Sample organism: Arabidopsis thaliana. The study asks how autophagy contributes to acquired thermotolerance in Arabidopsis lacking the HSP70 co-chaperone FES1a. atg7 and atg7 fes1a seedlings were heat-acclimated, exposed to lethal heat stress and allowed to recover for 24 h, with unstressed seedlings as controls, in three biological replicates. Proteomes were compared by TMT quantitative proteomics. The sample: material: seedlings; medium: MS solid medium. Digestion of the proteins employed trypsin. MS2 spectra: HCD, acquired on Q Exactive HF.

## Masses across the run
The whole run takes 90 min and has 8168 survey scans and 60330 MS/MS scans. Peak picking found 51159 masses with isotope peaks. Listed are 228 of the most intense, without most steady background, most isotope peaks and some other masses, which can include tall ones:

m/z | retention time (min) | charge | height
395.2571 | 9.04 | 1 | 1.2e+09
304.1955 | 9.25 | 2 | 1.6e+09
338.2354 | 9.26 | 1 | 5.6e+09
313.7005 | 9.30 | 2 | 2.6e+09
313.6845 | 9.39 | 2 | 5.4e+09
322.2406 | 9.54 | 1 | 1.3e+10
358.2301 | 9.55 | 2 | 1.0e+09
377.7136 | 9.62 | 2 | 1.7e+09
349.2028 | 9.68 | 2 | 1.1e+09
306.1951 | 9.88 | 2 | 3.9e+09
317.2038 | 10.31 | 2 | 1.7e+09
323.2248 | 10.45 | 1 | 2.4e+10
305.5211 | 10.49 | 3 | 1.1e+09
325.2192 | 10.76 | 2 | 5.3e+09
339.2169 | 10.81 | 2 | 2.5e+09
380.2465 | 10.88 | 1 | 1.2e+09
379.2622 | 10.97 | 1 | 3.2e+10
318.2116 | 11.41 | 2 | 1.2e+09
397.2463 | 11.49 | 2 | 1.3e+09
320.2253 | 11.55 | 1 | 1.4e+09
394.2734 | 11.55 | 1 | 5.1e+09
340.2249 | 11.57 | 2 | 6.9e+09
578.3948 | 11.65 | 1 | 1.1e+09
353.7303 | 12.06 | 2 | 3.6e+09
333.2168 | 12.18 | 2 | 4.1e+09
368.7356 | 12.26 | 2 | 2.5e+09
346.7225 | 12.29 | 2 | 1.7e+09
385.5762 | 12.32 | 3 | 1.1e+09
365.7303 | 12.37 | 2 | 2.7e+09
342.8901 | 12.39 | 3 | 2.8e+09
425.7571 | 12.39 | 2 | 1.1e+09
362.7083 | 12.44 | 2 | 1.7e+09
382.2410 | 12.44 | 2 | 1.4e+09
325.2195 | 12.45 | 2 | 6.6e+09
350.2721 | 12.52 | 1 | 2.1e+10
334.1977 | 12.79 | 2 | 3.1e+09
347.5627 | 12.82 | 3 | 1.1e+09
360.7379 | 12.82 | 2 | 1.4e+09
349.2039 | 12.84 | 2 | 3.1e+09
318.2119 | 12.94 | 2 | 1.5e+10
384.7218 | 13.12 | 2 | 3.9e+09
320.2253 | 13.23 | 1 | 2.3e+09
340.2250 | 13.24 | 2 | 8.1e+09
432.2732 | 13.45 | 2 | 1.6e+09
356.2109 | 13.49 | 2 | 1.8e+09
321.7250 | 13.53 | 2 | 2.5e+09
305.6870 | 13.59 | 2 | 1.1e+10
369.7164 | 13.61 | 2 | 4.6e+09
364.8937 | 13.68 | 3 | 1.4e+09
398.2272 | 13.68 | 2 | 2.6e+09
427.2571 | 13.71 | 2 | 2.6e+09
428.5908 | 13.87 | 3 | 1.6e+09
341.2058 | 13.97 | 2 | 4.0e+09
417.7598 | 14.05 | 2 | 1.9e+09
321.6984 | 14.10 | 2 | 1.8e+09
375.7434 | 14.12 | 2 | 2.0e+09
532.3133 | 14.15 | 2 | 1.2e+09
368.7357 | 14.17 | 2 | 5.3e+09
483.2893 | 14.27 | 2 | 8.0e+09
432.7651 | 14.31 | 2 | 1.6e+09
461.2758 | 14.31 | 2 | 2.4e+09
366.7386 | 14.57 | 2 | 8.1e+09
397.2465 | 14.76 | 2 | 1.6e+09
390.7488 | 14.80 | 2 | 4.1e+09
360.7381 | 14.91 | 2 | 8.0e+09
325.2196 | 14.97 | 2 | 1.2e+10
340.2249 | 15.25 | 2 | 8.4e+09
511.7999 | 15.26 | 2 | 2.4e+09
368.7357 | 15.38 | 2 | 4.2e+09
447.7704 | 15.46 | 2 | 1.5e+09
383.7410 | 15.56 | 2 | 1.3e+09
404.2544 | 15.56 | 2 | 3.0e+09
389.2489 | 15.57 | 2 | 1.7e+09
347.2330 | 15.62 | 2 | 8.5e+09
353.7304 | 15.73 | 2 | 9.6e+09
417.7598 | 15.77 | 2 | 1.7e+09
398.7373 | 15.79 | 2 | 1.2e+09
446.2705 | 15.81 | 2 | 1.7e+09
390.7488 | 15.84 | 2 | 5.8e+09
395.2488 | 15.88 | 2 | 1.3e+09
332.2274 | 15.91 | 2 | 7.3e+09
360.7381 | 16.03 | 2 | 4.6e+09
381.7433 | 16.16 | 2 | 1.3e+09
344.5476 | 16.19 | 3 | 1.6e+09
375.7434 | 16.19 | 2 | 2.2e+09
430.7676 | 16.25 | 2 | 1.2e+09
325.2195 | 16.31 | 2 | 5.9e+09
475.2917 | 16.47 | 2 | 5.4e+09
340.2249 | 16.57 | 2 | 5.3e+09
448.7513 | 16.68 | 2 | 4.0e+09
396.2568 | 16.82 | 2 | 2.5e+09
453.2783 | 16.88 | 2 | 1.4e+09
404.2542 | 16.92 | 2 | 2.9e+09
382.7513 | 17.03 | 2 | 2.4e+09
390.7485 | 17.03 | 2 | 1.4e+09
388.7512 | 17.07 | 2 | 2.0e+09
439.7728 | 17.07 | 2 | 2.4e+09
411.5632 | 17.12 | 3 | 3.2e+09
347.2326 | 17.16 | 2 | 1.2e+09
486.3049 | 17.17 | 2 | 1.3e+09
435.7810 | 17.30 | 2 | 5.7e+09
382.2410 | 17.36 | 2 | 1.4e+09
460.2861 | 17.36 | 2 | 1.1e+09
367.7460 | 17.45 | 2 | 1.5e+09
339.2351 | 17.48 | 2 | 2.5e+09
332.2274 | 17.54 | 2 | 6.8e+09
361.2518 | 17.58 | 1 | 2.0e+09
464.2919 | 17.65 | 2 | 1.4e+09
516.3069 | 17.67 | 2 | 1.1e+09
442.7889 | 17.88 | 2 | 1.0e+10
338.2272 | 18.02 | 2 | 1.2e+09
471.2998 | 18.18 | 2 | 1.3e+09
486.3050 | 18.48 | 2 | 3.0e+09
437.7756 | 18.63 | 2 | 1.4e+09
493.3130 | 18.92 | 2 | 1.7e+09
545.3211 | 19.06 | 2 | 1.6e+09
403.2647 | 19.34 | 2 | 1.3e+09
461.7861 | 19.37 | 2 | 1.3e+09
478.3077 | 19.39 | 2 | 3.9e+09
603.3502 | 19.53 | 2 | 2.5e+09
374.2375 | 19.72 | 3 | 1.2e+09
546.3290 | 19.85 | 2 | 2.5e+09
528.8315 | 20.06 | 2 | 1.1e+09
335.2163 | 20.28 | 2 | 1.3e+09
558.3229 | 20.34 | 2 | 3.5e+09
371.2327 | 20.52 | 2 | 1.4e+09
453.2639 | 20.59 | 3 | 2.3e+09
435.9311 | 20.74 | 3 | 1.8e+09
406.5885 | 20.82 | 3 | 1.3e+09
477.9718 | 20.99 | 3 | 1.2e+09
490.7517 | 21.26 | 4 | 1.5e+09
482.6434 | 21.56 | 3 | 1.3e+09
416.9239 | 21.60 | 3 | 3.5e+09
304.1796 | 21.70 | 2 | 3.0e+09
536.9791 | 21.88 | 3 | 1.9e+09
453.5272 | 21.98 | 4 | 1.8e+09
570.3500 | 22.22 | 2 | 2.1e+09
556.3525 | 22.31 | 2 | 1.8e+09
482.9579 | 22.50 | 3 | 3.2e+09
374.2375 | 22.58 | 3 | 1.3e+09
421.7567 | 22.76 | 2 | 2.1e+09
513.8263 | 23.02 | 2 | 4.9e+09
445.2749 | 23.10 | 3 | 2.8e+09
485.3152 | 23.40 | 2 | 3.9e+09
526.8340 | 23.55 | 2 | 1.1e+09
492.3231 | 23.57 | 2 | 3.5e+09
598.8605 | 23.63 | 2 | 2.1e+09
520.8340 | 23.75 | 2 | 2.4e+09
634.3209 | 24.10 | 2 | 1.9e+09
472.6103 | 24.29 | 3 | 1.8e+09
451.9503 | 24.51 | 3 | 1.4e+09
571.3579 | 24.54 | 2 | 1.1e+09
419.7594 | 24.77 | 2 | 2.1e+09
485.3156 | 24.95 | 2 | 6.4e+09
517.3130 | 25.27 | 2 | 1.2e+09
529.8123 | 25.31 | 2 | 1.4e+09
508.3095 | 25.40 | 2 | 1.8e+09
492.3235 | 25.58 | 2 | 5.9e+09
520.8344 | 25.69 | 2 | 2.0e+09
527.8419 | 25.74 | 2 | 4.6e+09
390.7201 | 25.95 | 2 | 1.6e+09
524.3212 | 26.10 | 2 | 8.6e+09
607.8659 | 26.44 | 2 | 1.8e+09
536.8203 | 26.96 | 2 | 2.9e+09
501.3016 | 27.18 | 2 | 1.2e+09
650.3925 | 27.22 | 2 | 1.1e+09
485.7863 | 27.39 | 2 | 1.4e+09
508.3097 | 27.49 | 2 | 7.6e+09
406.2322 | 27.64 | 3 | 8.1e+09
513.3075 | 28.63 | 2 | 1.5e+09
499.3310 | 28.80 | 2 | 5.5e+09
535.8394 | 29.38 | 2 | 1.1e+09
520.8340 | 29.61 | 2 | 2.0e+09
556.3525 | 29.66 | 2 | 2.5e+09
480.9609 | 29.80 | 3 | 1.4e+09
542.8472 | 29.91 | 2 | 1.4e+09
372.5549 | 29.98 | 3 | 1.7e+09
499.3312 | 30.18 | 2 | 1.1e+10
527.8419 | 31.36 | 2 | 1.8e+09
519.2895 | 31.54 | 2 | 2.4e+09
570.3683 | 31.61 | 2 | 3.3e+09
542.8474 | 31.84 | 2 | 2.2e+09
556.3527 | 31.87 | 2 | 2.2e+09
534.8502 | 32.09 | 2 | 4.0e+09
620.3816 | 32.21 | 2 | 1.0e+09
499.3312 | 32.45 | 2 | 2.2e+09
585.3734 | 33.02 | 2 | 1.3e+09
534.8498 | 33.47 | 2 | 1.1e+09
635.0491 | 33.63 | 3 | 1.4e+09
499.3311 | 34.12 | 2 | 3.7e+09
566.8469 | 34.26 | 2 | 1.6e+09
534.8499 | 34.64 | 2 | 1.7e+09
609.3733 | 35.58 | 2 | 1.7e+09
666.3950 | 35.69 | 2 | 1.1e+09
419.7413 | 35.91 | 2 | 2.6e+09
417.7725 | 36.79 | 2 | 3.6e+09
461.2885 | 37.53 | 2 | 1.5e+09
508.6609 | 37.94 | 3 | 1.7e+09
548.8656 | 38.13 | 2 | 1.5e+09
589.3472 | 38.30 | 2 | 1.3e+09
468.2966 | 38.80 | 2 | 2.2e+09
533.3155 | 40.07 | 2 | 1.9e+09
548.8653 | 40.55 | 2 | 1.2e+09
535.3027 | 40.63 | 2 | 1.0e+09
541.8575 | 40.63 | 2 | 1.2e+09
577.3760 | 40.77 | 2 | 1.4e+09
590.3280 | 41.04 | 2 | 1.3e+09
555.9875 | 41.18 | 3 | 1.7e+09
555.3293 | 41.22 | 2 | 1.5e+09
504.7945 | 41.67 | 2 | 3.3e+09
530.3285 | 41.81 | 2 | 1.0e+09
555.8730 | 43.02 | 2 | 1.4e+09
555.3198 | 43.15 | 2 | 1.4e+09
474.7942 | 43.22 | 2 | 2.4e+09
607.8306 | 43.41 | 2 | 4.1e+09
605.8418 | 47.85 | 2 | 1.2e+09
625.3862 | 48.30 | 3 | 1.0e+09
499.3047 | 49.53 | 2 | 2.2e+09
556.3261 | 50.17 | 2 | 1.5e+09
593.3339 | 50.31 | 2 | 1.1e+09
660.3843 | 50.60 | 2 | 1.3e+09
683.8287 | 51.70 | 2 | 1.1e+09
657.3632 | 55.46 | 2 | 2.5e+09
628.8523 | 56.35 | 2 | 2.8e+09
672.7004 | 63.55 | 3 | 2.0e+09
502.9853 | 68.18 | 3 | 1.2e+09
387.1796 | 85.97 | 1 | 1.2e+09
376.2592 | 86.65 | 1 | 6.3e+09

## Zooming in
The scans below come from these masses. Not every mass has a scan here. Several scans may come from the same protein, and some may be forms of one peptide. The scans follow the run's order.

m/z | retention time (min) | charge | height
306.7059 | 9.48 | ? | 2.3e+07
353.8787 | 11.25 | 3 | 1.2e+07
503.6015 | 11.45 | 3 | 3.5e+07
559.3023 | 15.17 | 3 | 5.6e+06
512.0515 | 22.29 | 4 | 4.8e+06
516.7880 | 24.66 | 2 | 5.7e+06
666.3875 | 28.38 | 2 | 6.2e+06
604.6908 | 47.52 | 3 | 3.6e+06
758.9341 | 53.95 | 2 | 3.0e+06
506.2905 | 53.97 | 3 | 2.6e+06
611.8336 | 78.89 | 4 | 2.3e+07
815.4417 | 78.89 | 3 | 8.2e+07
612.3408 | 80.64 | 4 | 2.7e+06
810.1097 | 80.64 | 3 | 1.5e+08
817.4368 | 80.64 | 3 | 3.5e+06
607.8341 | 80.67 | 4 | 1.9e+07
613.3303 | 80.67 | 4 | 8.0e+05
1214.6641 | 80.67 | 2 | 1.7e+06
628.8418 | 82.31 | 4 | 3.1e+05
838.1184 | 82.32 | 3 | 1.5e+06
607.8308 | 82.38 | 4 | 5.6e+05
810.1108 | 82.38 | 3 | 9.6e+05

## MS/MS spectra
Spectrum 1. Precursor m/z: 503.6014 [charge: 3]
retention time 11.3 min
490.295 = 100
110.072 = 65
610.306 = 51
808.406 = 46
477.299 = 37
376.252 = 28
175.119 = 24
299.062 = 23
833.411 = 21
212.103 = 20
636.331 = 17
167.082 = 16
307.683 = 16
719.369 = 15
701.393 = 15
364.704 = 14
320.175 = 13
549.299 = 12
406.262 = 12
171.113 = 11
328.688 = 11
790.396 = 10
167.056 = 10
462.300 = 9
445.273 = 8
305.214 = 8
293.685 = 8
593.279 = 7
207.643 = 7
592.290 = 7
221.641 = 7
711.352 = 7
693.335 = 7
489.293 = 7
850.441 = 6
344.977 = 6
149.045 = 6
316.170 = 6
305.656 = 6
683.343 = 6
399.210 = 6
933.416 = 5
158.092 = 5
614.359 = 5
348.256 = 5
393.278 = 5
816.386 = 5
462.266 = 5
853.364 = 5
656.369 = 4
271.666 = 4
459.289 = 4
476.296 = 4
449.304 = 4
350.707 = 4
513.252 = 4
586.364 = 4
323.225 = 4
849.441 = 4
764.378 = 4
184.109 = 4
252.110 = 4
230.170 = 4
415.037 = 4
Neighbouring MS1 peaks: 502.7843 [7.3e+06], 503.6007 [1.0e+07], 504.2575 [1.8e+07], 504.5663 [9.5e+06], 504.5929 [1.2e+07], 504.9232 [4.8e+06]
Peak annotations: [(175.119, "y1"), (399.210, "y3"), (513.252, "y4"), (610.306, "y5"), (305.656, "y5^2"), (711.352, "y6"), (808.406, "y7"), (376.252, "b1"), (490.295, "b2"), (701.393, "b4"), (158.092, "y1-NH3"), (592.290, "y5-H2O"), (593.279, "y5-NH3"), (790.396, "y7-H2O"), (348.256, "a1"), (462.300, "a2"), (184.109, "int NP-CO"), (212.103, "int NP"), (252.110, "int NH"), (110.072, "immonium H"), (305.214, "tag ion")]
Possible peptides:
#1 [+304.2071]-ANPNPTPNHSR - 0.99
Protein: La-related protein 1C (LARP1C, Q94K80)

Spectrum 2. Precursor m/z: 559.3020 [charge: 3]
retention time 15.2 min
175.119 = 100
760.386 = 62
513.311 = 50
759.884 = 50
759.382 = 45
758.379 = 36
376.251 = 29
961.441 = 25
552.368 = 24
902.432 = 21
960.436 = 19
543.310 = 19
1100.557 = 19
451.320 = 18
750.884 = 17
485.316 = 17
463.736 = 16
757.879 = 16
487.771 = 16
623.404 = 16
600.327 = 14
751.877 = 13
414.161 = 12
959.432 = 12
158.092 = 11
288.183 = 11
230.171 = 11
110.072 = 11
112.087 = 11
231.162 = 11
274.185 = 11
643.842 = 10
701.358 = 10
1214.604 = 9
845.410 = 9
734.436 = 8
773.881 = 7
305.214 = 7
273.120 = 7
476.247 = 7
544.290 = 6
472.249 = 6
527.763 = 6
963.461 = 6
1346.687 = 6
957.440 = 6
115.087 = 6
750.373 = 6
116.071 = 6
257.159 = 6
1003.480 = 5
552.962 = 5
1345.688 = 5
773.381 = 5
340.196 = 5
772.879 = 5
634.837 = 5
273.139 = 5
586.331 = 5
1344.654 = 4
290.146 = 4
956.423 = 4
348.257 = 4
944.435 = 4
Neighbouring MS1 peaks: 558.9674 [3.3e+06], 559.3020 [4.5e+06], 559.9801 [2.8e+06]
Peak annotations: [(175.119, "y1"), (290.146, "y2"), (476.247, "y4"), (701.358, "y6"), (758.379, "y7"), (845.410, "y8"), (902.432, "y9"), (1003.480, "y10"), (231.162, "b1^2"), (288.183, "b2^2"), (487.771, "b7^2"), (600.327, "b9^2"), (643.842, "b10^2"), (750.884, "b12^2"), (158.092, "y1-NH3"), (273.120, "y2-NH3"), (634.837, "b10-H2O^2"), (552.962, "parent-H2O^3"), (112.087, "immonium R-NH3"), (305.214, "tag ion"), (759.382, "y7 iso1")]
Possible peptides:
#1 [+304.2071]-RNPTGSGPQSVDR isolated at M+1 - 0.99
Protein: La-related protein 1C (LARP1C, Q94K80)

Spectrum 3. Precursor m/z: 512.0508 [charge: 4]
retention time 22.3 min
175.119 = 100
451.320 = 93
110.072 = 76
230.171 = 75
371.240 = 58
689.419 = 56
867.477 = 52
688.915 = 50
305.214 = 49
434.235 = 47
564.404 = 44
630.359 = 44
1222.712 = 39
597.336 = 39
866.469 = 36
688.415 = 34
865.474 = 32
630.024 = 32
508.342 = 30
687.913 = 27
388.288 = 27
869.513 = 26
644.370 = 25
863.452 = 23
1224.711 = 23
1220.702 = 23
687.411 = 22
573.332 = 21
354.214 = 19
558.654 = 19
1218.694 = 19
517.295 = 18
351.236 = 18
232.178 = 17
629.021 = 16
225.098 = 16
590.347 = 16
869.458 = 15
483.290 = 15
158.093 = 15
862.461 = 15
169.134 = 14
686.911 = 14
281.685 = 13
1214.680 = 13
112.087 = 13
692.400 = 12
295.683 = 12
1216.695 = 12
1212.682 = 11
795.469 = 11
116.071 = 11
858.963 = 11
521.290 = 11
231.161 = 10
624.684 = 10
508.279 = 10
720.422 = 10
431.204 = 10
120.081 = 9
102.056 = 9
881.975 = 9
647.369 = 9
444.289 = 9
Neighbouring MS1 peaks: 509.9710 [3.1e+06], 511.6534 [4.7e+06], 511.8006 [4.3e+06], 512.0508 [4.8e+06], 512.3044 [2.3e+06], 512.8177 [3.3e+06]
Peak annotations: [(175.119, "y1"), (371.240, "y3"), (597.336, "y5"), (692.400, "y10^2"), (231.161, "b1^2"), (295.683, "b2^2"), (508.279, "b7^2"), (483.290, "b8^3"), (558.654, "b10^3"), (158.093, "y1-NH3"), (354.214, "y3-NH3"), (573.332, "b2-NH3"), (644.370, "b3-NH3"), (102.056, "immonium E"), (112.087, "immonium R-NH3"), (305.214, "tag ion")]
Possible peptides:
#1 [+304.2071]-REAPAGEK[+304.2071]PEPVR isolated at M+1 - 0.99
Protein: Small ribosomal subunit protein uS19x (RPS15D, Q9FY64)

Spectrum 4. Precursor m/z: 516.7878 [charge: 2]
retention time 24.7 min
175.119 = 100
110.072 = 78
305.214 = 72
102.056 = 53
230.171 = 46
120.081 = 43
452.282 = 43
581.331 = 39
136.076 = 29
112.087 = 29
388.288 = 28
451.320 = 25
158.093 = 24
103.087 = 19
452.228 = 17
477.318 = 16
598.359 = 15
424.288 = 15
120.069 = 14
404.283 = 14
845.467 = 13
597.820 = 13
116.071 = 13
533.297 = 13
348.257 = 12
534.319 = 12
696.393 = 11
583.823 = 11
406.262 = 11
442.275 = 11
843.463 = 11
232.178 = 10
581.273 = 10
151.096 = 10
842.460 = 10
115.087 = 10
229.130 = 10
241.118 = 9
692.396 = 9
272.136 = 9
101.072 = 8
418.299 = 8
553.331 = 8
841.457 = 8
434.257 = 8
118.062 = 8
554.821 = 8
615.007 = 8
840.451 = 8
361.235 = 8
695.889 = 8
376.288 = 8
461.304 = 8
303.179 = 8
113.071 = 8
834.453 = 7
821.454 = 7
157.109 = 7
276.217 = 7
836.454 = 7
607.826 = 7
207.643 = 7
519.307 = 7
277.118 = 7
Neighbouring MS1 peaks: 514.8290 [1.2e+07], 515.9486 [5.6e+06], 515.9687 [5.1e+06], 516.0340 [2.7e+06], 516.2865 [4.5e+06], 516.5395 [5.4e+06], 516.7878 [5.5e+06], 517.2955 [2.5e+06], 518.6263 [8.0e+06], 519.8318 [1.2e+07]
Peak annotations: nothing assigned
Possible peptides: unassigned

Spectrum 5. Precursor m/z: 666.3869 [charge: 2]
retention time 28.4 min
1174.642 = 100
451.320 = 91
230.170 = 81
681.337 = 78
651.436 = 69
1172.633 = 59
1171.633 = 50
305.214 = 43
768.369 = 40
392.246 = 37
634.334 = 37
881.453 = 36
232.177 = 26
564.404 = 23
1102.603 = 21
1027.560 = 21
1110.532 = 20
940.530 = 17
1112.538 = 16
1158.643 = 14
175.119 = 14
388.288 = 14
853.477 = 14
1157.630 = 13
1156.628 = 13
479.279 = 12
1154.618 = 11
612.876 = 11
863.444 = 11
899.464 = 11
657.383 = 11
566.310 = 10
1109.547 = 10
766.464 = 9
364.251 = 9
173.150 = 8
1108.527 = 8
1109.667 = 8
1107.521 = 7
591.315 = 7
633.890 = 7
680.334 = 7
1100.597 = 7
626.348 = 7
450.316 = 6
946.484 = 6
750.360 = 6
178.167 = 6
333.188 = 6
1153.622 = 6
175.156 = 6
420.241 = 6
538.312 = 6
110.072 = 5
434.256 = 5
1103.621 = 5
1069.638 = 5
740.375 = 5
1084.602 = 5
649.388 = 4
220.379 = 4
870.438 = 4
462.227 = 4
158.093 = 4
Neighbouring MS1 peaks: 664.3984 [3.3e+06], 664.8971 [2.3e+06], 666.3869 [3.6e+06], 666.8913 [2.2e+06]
Peak annotations: [(451.320, "y1"), (564.404, "y2"), (651.436, "y3"), (766.464, "y4"), (940.530, "y6"), (392.246, "b1"), (479.279, "b2"), (566.310, "b3"), (681.337, "b4"), (768.369, "b5"), (881.453, "b6"), (750.360, "b5-H2O"), (863.444, "b6-H2O"), (364.251, "a1"), (538.312, "a3"), (740.375, "a5"), (657.383, "parent-H2O^2"), (305.214, "tag ion")]
Possible peptides:
#1 [+304.2071]-SSSDSLK[+304.2071] - 0.95
#2 [+304.2071]-SSSDSIK[+304.2071] - 0.05
The sequence fits with Ile and with Leu.
Protein: La-related protein 1C (LARP1C, Q94K80) (or a close relative)

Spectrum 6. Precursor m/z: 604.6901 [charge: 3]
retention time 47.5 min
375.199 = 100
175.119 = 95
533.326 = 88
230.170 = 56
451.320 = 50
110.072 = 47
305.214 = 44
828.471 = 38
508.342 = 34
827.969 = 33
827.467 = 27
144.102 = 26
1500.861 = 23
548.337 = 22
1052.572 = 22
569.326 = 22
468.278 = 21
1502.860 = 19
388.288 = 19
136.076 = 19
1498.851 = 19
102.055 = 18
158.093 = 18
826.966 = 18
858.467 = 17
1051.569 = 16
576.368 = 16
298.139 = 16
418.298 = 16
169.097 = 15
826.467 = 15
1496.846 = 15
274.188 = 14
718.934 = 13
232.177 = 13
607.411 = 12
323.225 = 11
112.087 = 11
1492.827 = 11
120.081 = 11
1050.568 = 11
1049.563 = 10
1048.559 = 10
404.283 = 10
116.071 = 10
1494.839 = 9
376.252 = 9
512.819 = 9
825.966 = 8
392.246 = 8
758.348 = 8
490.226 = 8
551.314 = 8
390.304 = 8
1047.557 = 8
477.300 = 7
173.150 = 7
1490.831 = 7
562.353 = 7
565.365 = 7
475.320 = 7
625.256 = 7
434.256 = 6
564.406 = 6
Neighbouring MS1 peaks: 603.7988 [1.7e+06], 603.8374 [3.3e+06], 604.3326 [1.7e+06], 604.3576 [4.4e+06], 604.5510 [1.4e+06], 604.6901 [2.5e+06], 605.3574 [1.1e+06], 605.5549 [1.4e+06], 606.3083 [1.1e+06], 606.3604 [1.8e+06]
Peak annotations: [(175.119, "y1"), (375.199, "y3"), (490.226, "y4"), (858.467, "y8"), (392.246, "b1"), (477.300, "b3^2"), (512.819, "b4^2"), (548.337, "b5^2"), (718.934, "b8^2"), (158.093, "y1-NH3"), (102.055, "immonium E"), (112.087, "immonium R-NH3"), (305.214, "tag ion")]
Possible peptides:
#1 [+304.2071]-SK[+304.2071]EAALLDAER isolated at M+1 - 0.99
Protein: Microtubule-associated protein 70-1 (MAP70.1, Q9C9X0) (or a close relative)

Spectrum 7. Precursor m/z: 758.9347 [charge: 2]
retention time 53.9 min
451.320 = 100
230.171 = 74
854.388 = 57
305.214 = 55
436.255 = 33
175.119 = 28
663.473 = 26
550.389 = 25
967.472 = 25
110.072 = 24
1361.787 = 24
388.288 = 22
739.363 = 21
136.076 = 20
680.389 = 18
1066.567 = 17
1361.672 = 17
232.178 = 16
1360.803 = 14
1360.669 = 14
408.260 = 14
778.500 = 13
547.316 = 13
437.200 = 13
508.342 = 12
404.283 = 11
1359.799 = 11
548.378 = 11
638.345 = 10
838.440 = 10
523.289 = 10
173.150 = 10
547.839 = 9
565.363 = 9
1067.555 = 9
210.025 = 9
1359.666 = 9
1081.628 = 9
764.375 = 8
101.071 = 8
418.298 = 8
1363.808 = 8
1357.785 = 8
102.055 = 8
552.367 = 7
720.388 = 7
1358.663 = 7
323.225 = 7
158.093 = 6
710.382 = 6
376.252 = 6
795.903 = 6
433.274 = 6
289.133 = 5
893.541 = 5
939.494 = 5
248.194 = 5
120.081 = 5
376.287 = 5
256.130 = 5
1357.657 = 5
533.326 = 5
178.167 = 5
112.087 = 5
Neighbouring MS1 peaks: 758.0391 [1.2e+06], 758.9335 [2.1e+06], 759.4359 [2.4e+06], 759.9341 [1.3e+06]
Peak annotations: [(451.320, "y1"), (550.389, "y2"), (663.473, "y3"), (778.500, "y4"), (436.255, "b1"), (523.289, "b2"), (739.363, "b4"), (854.388, "b5"), (967.472, "b6"), (408.260, "a1"), (305.214, "tag ion")]
Possible peptides:
#1 [+304.2071]-MSTDDLVK[+304.2071] - 0.99
Protein: Small ribosomal subunit protein uS19x (RPS15D, Q9FY64) (or a close relative)

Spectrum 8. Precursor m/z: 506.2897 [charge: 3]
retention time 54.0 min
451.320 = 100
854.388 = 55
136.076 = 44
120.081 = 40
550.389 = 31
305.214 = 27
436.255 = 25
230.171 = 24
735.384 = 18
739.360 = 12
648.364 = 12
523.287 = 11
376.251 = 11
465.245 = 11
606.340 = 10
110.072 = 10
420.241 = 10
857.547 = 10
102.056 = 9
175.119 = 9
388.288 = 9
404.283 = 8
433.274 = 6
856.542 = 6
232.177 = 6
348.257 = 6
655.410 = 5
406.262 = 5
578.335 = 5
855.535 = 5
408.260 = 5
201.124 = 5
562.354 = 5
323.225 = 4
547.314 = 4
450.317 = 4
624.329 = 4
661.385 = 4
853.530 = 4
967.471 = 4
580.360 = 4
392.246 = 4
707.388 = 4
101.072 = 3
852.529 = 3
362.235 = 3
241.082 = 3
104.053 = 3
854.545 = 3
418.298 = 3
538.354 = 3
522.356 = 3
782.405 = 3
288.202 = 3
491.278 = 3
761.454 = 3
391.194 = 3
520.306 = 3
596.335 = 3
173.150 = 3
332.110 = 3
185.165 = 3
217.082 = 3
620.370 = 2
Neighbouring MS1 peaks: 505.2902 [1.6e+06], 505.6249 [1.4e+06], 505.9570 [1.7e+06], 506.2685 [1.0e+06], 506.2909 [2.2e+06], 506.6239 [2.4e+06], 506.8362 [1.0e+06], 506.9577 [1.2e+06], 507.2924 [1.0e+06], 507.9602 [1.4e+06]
Same neutral mass as scan 7, at another charge and at about the same time. Recurring here: scan 7's b1, b2, b4, b5, b6, y1 and y2.
Peak annotations: [(451.320, "y1"), (550.389, "y2"), (436.255, "b1"), (523.287, "b2"), (624.329, "b3"), (739.360, "b4"), (854.388, "b5"), (967.471, "b6"), (408.260, "a1"), (596.335, "a3"), (332.110, "int TDD"), (104.053, "immonium M"), (305.214, "tag ion")]
Possible peptides:
#1 [+304.2071]-MSTDDLVK[+304.2071] - 0.99
Protein: Small ribosomal subunit protein uS19x (RPS15D, Q9FY64) (or a close relative)

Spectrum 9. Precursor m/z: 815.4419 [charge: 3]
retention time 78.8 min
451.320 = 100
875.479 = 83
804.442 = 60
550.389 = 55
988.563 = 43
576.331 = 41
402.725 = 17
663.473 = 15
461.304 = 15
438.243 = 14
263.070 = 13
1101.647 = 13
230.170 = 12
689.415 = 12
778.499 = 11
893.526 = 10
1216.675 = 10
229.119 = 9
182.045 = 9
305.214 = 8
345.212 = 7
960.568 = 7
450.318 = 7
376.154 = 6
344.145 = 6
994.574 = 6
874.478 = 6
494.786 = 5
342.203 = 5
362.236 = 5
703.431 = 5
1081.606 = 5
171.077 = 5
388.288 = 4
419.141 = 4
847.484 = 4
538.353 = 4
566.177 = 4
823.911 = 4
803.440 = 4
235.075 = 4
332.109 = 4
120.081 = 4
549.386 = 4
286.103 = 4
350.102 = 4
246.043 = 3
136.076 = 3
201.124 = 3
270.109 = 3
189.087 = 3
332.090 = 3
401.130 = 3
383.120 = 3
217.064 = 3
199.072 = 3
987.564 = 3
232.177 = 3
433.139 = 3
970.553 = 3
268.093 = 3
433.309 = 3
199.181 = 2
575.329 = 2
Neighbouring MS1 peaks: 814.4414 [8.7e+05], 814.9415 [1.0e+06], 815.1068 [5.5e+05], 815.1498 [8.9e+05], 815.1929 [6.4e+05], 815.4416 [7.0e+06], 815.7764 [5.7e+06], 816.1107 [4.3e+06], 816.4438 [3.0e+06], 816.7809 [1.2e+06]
Against scan 7, this peptide measures about 927.45 Da heavier. The peaks in common include scan 7's y1, y2, y3 and y4.
Peak annotations: [(451.320, "y1"), (550.389, "y2"), (663.473, "y3"), (778.499, "y4"), (893.526, "y5"), (994.574, "y6"), (1081.606, "y7"), (362.236, "b1"), (461.304, "b2"), (576.331, "b3"), (689.415, "b4"), (804.442, "b5"), (875.479, "b6"), (988.563, "b7"), (1101.647, "b8"), (1216.675, "b9"), (970.553, "b7-H2O"), (433.309, "a2"), (847.484, "a6"), (960.568, "a7"), (171.077, "int ST-H2O"), (189.087, "int ST"), (201.124, "int DL-CO"), (217.064, "int M[+15.9949]S-H2O"), (229.119, "int DL"), (235.075, "int M[+15.9949]S"), (263.070, "int DM[+15.9949]"), (332.090, "int DM[+15.9949]S-H2O"), (332.109, "int TDD"), (342.203, "int LLD"), (344.145, "int DLD"), (350.102, "int DM[+15.9949]S"), (376.154, "int LDM[+15.9949]"), (419.141, "int STDD"), (305.214, "tag ion")]
Possible peptides:
#1 [+304.2071]-GVDLDALLDM[+15.9949]STDDLVK[+304.2071] - 0.99
Protein: Small ribosomal subunit protein uS19x (RPS15D, Q9FY64) (or a close relative)

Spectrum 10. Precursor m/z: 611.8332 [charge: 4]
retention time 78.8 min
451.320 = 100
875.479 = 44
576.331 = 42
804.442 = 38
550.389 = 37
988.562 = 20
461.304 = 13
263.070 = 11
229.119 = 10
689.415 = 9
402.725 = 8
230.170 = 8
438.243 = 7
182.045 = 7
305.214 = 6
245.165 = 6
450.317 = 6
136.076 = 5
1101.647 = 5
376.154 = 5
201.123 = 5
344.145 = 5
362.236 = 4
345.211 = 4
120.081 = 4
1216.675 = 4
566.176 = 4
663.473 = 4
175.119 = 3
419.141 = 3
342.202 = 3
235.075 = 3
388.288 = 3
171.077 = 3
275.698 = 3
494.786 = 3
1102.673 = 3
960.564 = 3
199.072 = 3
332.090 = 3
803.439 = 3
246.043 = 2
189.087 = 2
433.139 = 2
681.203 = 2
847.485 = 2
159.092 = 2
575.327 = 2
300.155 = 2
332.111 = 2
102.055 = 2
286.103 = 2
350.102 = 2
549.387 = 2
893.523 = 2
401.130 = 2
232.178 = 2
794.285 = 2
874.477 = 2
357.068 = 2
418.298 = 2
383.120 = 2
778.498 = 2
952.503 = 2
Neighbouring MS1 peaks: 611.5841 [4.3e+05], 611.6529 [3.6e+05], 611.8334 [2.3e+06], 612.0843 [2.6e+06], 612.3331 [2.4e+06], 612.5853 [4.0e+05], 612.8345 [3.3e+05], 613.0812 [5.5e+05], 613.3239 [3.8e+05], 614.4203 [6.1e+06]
Same neutral mass as scan 9, in a different charge state and at about the same time. The peaks in common include that scan's b7, b8, b9, y1, y2, y3, y4 and y5.
Peak annotations: [(451.320, "y1"), (550.389, "y2"), (275.698, "y2^2"), (663.473, "y3"), (778.498, "y4"), (893.523, "y5"), (362.236, "b1"), (461.304, "b2"), (576.331, "b3"), (689.415, "b4"), (804.442, "b5"), (875.479, "b6"), (988.562, "b7"), (1101.647, "b8"), (1216.675, "b9"), (847.485, "a6"), (960.564, "a7"), (171.077, "int ST-H2O"), (189.087, "int ST"), (201.123, "int DL-CO"), (229.119, "int DL"), (235.075, "int M[+15.9949]S"), (263.070, "int DM[+15.9949]"), (300.155, "int LDA"), (332.090, "int DM[+15.9949]S-H2O"), (332.111, "int TDD"), (342.202, "int LLD"), (344.145, "int DLD"), (350.102, "int DM[+15.9949]S"), (376.154, "int LDM[+15.9949]"), (419.141, "int STDD"), (305.214, "tag ion")]
Possible peptides:
#1 [+304.2071]-GVDLDALLDM[+15.9949]STDDLVK[+304.2071] - 0.99
Protein: Small ribosomal subunit protein uS19x (RPS15D, Q9FY64) (or a close relative)

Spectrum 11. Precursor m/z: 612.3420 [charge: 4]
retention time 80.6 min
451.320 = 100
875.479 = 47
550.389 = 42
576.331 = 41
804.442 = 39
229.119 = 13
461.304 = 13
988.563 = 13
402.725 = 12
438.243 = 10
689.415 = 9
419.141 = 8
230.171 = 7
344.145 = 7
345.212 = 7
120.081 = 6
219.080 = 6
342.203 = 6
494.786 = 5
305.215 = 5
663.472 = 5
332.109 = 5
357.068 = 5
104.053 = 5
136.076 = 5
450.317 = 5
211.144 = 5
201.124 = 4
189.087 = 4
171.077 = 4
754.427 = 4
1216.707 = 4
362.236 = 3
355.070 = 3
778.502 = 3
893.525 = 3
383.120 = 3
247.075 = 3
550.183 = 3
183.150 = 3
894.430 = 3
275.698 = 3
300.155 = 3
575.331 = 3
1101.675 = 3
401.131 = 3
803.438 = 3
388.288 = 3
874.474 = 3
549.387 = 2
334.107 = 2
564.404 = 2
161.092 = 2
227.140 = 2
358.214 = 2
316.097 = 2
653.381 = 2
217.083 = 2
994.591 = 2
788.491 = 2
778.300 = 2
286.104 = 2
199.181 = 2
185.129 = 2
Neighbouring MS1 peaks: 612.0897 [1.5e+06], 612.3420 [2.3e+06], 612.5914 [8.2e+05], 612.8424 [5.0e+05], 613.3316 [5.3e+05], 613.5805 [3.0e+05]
Peak annotations: [(451.320, "y1"), (550.389, "y2"), (275.698, "y2^2"), (663.472, "y3"), (778.502, "y4"), (893.525, "y5"), (362.236, "b1"), (461.304, "b2"), (576.331, "b3"), (689.415, "b4"), (804.442, "b5"), (875.479, "b6"), (988.563, "b7"), (161.092, "int ST-CO"), (171.077, "int ST-H2O"), (185.129, "int AL"), (189.087, "int ST"), (201.124, "int DL-CO"), (217.083, "int TD"), (229.119, "int DL"), (300.155, "int LDA"), (332.109, "int TDD"), (342.203, "int LLD"), (344.145, "int DLD"), (419.141, "int STDD"), (104.053, "immonium M"), (305.215, "tag ion")]
Possible peptides:
#1 [+304.2071]-GVDLDALLDM[+15.9949]STDDLVK[+304.2071] isolated at M+2 - 0.90
Protein: Small ribosomal subunit protein uS19x (RPS15D, Q9FY64) (or a close relative)

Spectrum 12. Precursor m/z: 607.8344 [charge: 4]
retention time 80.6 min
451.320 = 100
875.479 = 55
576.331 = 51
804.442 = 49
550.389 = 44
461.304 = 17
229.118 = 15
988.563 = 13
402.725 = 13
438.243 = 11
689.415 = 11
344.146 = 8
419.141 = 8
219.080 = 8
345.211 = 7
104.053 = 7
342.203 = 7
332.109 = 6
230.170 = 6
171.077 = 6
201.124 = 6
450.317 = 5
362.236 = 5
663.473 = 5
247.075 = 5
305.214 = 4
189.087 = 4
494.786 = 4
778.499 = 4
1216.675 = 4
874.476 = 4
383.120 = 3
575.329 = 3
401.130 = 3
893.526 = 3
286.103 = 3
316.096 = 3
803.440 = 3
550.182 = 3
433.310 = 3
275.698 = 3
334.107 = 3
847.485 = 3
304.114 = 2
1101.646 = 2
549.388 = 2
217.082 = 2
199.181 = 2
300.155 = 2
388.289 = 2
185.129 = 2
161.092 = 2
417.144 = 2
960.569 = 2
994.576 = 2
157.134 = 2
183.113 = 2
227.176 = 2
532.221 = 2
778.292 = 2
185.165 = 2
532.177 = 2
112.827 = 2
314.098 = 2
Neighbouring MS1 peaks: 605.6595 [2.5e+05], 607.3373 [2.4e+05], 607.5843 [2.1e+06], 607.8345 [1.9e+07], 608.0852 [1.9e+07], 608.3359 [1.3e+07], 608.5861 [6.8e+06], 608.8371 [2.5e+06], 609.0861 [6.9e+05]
Relative to scan 10, the neutral mass is about 16.00 Da lighter. Recurring here: scan 10's b8, b9, y1, y2, y2^2, y3, y4 and y5.
Peak annotations: [(451.320, "y1"), (550.389, "y2"), (275.698, "y2^2"), (663.473, "y3"), (778.499, "y4"), (893.526, "y5"), (994.576, "y6"), (362.236, "b1"), (461.304, "b2"), (576.331, "b3"), (689.415, "b4"), (804.442, "b5"), (875.479, "b6"), (988.563, "b7"), (1101.646, "b8"), (1216.675, "b9"), (433.310, "a2"), (847.485, "a6"), (960.569, "a7"), (157.134, "int AL-CO"), (161.092, "int ST-CO"), (171.077, "int ST-H2O"), (185.129, "int AL"), (189.087, "int ST"), (199.181, "int LL-CO"), (201.124, "int DL-CO"), (217.082, "int TD"), (219.080, "int MS"), (227.176, "int LL"), (229.118, "int DL"), (247.075, "int DM"), (286.103, "int STD-H2O"), (300.155, "int LDA"), (304.114, "int STD"), (314.098, "int TDD-H2O"), (316.096, "int DMS-H2O"), (332.109, "int TDD"), (334.107, "int DMS"), (342.203, "int LLD"), (344.146, "int DLD"), (419.141, "int STDD"), (104.053, "immonium M"), (305.214, "tag ion")]
Possible peptides:
#1 [+304.2071]-GVDLDALLDMSTDDLVK[+304.2071] - 0.99
Protein: Small ribosomal subunit protein uS19x (RPS15D, Q9FY64) (or a close relative)

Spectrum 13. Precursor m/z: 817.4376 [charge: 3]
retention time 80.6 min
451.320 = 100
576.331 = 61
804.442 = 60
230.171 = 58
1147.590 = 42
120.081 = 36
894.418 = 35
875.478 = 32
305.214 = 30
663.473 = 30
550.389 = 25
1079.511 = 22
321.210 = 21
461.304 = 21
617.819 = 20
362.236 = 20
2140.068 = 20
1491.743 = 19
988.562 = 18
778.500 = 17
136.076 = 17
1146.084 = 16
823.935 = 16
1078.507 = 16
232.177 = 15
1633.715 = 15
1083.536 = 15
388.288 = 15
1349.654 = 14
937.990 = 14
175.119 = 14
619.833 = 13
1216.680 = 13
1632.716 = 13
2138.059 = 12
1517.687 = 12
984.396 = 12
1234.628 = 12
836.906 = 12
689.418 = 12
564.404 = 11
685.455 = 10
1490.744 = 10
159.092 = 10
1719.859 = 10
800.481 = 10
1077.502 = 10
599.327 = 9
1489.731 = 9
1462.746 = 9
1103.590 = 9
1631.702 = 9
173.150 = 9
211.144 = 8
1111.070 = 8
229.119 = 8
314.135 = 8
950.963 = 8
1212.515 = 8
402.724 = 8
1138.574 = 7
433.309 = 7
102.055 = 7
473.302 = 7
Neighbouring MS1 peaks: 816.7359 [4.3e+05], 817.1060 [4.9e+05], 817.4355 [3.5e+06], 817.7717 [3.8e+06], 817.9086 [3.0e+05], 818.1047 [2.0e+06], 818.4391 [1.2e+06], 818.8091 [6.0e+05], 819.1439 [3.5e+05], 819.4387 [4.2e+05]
Relative to scan 12, the neutral mass is about 21.98 Da heavier. Recurring here: scan 12's b5, b6, b7, b9, y1, y2, y3 and y4.
Peak annotations: [(451.320, "y1"), (550.389, "y2"), (663.473, "y3"), (778.500, "y4"), (1103.590, "y7"), (1234.628, "y8"), (617.819, "y8^2"), (1349.654, "y9"), (1462.746, "y10"), (823.935, "y12^2"), (937.990, "y14^2"), (362.236, "b1"), (461.304, "b2"), (576.331, "b3"), (689.418, "b4"), (804.442, "b5"), (875.478, "b6"), (988.562, "b7"), (1216.680, "b9"), (433.309, "a2"), (229.119, "int DL"), (305.214, "tag ion")]
Possible peptides:
#1 [+304.2071]-GVDLDALLDMSTDDLVK[+304.2071] and a sodium ion in place of a proton (+21.982 Da), position not fixed by the fragments - 0.90
Protein: Small ribosomal subunit protein uS19x (RPS15D, Q9FY64) (or a close relative)

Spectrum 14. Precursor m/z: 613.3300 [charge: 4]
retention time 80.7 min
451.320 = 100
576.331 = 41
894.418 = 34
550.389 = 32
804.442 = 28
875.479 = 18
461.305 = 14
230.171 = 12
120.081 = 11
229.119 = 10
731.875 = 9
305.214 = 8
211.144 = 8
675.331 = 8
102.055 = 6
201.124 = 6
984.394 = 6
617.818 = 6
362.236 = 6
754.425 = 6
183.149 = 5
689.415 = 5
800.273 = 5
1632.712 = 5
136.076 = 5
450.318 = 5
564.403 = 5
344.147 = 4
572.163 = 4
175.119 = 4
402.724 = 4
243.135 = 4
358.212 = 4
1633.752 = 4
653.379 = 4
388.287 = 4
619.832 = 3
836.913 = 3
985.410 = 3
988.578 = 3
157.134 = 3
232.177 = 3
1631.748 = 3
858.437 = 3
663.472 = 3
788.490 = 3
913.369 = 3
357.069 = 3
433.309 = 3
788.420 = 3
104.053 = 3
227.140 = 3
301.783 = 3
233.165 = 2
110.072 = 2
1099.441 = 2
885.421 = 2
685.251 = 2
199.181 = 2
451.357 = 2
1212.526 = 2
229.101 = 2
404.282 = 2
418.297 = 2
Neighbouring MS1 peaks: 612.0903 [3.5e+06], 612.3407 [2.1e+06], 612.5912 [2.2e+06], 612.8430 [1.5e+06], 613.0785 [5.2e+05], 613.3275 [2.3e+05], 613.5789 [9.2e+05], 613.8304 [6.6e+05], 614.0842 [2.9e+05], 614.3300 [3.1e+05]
The same neutral mass as scan 13, at another charge and at about the same time. A modification may sit on another residue here, which would move the fragments between the two sites. Shared peaks include that scan's b2, b3, b4, b5, b6, y1, y2 and y3.
Peak annotations: [(451.320, "y1"), (550.389, "y2"), (663.472, "y3"), (675.331, "y9^2"), (731.875, "y10^2"), (788.420, "y11^2"), (362.236, "b1"), (461.305, "b2"), (576.331, "b3"), (689.415, "b4"), (804.442, "b5"), (875.479, "b6"), (433.309, "a2"), (201.124, "int DL-CO"), (229.119, "int DL"), (344.147, "int DLD"), (104.053, "immonium M"), (305.214, "tag ion")]
Possible peptides:
#1 [+304.2071]-GVDLDALLDMSTDDLVK[+304.2071], carrying a sodium ion in place of a proton (+21.982 Da) at an undetermined site - 0.90
Protein: Small ribosomal subunit protein uS19x (RPS15D, Q9FY64) (or a close relative)

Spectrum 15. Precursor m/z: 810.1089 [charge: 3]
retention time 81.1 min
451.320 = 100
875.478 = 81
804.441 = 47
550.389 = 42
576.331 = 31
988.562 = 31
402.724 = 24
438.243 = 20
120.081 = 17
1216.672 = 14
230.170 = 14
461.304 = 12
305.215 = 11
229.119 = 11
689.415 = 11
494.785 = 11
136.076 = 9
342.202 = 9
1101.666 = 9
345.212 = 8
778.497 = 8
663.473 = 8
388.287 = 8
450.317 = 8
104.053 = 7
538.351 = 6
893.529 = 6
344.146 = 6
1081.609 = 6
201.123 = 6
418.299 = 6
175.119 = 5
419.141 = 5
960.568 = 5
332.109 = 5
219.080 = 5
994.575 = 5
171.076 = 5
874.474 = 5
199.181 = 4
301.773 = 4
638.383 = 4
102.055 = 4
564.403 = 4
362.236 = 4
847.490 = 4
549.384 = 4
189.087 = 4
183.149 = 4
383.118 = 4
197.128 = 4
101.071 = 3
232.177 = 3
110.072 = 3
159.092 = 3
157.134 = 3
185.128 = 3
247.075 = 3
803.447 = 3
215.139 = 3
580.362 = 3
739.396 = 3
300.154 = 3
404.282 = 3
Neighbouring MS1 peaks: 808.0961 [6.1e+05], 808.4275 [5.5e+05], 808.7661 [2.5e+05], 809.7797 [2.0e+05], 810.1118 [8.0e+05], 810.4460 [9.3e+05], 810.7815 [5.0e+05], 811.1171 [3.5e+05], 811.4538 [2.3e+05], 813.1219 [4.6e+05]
The same neutral mass as scan 12, in a different charge state and at about the same time. Shared peaks include scan 12's b7, b9, y1, y2, y3, y4, y5 and y6.
Peak annotations: [(451.320, "y1"), (550.389, "y2"), (663.473, "y3"), (778.497, "y4"), (893.529, "y5"), (994.575, "y6"), (1081.609, "y7"), (362.236, "b1"), (461.304, "b2"), (576.331, "b3"), (689.415, "b4"), (804.441, "b5"), (875.478, "b6"), (988.562, "b7"), (1216.672, "b9"), (960.568, "a7"), (157.134, "int AL-CO"), (171.076, "int ST-H2O"), (185.128, "int AL"), (189.087, "int ST"), (201.123, "int DL-CO"), (219.080, "int MS"), (229.119, "int DL"), (247.075, "int DM"), (300.154, "int LDA"), (332.109, "int TDD"), (342.202, "int LLD"), (344.146, "int DLD"), (419.141, "int STDD"), (104.053, "immonium M"), (305.215, "tag ion")]
Possible peptides:
#1 [+304.2071]-GVDLDALLDMSTDDLVK[+304.2071] - 0.99
Protein: Small ribosomal subunit protein uS19x (RPS15D, Q9FY64) (or a close relative)

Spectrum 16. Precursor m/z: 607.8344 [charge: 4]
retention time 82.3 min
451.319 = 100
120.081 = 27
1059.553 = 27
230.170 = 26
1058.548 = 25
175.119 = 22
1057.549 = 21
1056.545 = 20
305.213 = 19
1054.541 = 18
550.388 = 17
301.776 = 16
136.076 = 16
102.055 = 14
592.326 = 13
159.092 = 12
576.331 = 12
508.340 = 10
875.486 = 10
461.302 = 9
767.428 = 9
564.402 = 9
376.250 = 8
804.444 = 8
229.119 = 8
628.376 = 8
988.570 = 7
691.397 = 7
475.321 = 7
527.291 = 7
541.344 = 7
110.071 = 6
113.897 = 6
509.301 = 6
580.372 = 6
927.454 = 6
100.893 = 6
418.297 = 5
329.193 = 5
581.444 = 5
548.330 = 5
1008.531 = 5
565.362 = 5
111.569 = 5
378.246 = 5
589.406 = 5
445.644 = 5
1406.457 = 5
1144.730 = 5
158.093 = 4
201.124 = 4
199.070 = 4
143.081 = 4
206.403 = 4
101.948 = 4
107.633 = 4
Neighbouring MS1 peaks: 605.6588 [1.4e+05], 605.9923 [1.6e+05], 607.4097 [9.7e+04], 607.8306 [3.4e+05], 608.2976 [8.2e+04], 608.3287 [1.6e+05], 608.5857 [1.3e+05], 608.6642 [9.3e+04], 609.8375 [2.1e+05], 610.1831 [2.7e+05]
Same precursor as scan 12, but 2 min later. Shared peaks include that scan's b2, b3, b5, b6, b7, y1 and y2.
Peak annotations: [(451.319, "y1"), (550.388, "y2"), (461.302, "b2"), (576.331, "b3"), (804.444, "b5"), (875.486, "b6"), (988.570, "b7"), (548.330, "a3"), (305.213, "tag ion")]
Possible peptides:
#1 [+304.2071]-GVDLDALLDMSTDDLVK[+304.2071] - 0.90
Protein: Small ribosomal subunit protein uS19x (RPS15D, Q9FY64) (or a close relative)

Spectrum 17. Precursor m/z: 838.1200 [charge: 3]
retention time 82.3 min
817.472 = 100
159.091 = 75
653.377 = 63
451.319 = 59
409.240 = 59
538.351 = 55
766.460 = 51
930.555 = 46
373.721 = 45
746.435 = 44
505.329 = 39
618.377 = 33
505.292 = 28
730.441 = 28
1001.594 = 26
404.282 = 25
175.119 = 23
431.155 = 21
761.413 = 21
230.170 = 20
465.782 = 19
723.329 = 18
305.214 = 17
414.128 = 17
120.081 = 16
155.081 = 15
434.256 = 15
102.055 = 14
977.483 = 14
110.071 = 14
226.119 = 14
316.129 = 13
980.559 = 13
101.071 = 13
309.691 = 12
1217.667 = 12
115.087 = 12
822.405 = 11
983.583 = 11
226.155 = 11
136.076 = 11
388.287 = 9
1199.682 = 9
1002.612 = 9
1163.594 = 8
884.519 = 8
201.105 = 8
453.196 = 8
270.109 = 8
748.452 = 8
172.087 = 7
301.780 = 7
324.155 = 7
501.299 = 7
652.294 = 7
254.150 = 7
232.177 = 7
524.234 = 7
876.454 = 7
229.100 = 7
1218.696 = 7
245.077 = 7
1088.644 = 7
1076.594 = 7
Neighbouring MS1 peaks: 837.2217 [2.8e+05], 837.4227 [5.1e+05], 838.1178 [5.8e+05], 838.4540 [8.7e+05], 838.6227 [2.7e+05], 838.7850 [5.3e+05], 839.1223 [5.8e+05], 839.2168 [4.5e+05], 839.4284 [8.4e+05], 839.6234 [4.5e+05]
Peak annotations: [(451.319, "y1"), (538.351, "y2"), (653.377, "y3"), (766.460, "y4"), (980.559, "y6"), (434.256, "b1"), (505.292, "b2"), (618.377, "b3"), (746.435, "b4"), (817.472, "b5"), (930.555, "b6"), (1001.594, "b7"), (1217.667, "b9"), (748.452, "y4-H2O"), (983.583, "b7-H2O"), (245.077, "int ED"), (316.129, "int EW"), (431.155, "int WED"), (101.071, "immonium Q"), (102.055, "immonium E"), (159.091, "immonium W"), (305.214, "tag ion")]
Possible peptides:
#1 [+304.2071]-EALQAIASEWEDVIDSK[+304.2071] - 0.99
Protein: Probable choline kinase 2 (At1g74320, Q8L518)

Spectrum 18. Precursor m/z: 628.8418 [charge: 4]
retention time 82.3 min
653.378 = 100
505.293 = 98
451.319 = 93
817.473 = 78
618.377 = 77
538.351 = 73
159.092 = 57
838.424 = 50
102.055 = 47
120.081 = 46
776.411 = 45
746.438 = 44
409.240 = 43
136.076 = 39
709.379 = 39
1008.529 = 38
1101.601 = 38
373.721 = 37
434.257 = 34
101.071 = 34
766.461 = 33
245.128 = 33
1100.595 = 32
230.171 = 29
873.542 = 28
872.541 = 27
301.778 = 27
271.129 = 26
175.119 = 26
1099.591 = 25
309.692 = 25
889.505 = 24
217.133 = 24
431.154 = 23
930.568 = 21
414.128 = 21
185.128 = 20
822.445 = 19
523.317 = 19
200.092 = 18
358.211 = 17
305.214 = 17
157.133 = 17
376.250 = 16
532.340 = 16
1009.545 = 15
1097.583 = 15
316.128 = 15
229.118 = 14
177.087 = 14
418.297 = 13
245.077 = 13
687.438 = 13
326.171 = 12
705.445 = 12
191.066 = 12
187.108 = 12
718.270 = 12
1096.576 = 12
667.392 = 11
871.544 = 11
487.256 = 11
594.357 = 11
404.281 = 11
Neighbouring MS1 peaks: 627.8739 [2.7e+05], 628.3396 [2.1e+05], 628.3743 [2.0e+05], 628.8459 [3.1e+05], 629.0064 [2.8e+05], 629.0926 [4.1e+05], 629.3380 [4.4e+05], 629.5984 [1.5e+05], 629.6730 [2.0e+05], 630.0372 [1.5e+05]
Same neutral mass as scan 17, at another charge and at about the same time. Recurring here: scan 17's b2, b3, b4, b5, y1, y2, y3 and y4.
Peak annotations: [(451.319, "y1"), (538.351, "y2"), (653.378, "y3"), (766.461, "y4"), (434.257, "b1"), (505.293, "b2"), (618.377, "b3"), (746.438, "b4"), (817.473, "b5"), (431.154, "int WED"), (101.071, "immonium Q"), (102.055, "immonium E"), (159.092, "immonium W"), (305.214, "tag ion")]
Possible peptides:
#1 [+304.2071]-EALQAIASEWEDVIDSK[+304.2071] - 0.99
Protein: Probable choline kinase 2 (At1g74320, Q8L518)

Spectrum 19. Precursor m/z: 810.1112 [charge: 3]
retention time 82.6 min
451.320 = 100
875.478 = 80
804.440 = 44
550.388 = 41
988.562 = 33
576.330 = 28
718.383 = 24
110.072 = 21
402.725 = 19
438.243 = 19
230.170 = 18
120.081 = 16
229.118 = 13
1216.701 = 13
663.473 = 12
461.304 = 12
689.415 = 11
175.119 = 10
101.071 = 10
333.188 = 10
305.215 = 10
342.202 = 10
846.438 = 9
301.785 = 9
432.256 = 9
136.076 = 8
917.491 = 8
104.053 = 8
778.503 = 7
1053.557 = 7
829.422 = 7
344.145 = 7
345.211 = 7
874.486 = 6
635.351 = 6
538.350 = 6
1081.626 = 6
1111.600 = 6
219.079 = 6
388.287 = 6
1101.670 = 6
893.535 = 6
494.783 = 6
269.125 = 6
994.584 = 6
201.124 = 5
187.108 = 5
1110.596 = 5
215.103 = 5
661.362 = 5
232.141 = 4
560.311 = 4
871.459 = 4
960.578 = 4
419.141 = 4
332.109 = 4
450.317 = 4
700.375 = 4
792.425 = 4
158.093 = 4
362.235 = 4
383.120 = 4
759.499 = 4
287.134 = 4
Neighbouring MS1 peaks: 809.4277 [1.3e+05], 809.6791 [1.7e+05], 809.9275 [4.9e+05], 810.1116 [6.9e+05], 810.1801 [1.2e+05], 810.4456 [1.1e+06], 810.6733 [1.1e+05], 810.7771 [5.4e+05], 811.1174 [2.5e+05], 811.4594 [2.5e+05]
Same neutral mass as scan 12, in a different charge state, but 2 min later. Shared peaks include scan 12's b4, b5, b6, b7, y1, y2, y3 and y4.
Peak annotations: [(451.320, "y1"), (550.388, "y2"), (663.473, "y3"), (778.503, "y4"), (362.235, "b1"), (461.304, "b2"), (576.330, "b3"), (689.415, "b4"), (804.440, "b5"), (875.478, "b6"), (988.562, "b7"), (187.108, "int VD-CO"), (201.124, "int DL-CO"), (215.103, "int VD"), (219.079, "int MS"), (229.118, "int DL"), (332.109, "int TDD"), (342.202, "int LLD"), (344.145, "int DLD"), (419.141, "int STDD"), (104.053, "immonium M"), (305.215, "tag ion")]
Possible peptides:
#1 [+304.2071]-GVDLDALLDMSTDDLVK[+304.2071] - 0.99
Protein: Small ribosomal subunit protein uS19x (RPS15D, Q9FY64) (or a close relative)

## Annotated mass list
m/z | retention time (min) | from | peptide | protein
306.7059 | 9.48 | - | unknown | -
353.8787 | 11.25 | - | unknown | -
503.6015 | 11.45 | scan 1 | [+304.2071]-ANPNPTPNHSR | LARP1C
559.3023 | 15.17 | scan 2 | [+304.2071]-RNPTGSGPQSVDR isolated at M+1 | LARP1C
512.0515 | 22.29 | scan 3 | [+304.2071]-REAPAGEK[+304.2071]PEPVR isolated at M+1 | RPS15D
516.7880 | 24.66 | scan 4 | unknown | -
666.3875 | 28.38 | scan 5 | [+304.2071]-SSSDSLK[+304.2071] | LARP1C (or a close relative)
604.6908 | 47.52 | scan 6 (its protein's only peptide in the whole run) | [+304.2071]-SK[+304.2071]EAALLDAER isolated at M+1 | MAP70.1 (or a close relative) (rests on one peptide)
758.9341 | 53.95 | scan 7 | [+304.2071]-MSTDDLVK[+304.2071] | RPS15D (or a close relative)
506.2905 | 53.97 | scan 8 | [+304.2071]-MSTDDLVK[+304.2071] | RPS15D (or a close relative)
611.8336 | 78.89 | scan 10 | [+304.2071]-GVDLDALLDM[+15.9949]STDDLVK[+304.2071] | RPS15D (or a close relative)
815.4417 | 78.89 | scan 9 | [+304.2071]-GVDLDALLDM[+15.9949]STDDLVK[+304.2071] | RPS15D (or a close relative)
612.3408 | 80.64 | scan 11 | [+304.2071]-GVDLDALLDM[+15.9949]STDDLVK[+304.2071] isolated at M+2 | RPS15D (or a close relative)
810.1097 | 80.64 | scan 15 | [+304.2071]-GVDLDALLDMSTDDLVK[+304.2071] | RPS15D (or a close relative)
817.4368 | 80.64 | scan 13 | [+304.2071]-GVDLDALLDMSTDDLVK[+304.2071] and a sodium ion in place of a proton (+21.982 Da), position not fixed by the fragments | RPS15D (or a close relative)
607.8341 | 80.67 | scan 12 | [+304.2071]-GVDLDALLDMSTDDLVK[+304.2071] | RPS15D (or a close relative)
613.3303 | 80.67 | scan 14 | [+304.2071]-GVDLDALLDMSTDDLVK[+304.2071] plus a sodium ion in place of a proton (+21.982 Da), site not determined | RPS15D (or a close relative)
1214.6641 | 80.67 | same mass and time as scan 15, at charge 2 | [+304.2071]-GVDLDALLDMSTDDLVK[+304.2071] | RPS15D (or a close relative)
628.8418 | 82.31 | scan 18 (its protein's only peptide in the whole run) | [+304.2071]-EALQAIASEWEDVIDSK[+304.2071] | At1g74320 (rests on one peptide)
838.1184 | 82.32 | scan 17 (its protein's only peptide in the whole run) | [+304.2071]-EALQAIASEWEDVIDSK[+304.2071] | At1g74320 (rests on one peptide)
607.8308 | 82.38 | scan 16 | [+304.2071]-GVDLDALLDMSTDDLVK[+304.2071] | RPS15D (or a close relative)
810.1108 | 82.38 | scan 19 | [+304.2071]-GVDLDALLDMSTDDLVK[+304.2071] | RPS15D (or a close relative)

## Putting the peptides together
- Scans 1, 2 and 5: 3 peptides of La-related protein 1C (LARP1C, Q94K80). These scans cover residues 149-155, 190-200 and 453-465 of its 523 residues. 1 of the peptides could also come from a close relative.
- Scans 3, 7, 8, 9, 10, 11, 12, 13, 14, 15, 16 and 19: 3 peptides of Small ribosomal subunit protein uS19x (RPS15D, Q9FY64). These scans cover residues 26-42 and 72-84 of its 152 residues. 2 of the peptides could also come from a close relative.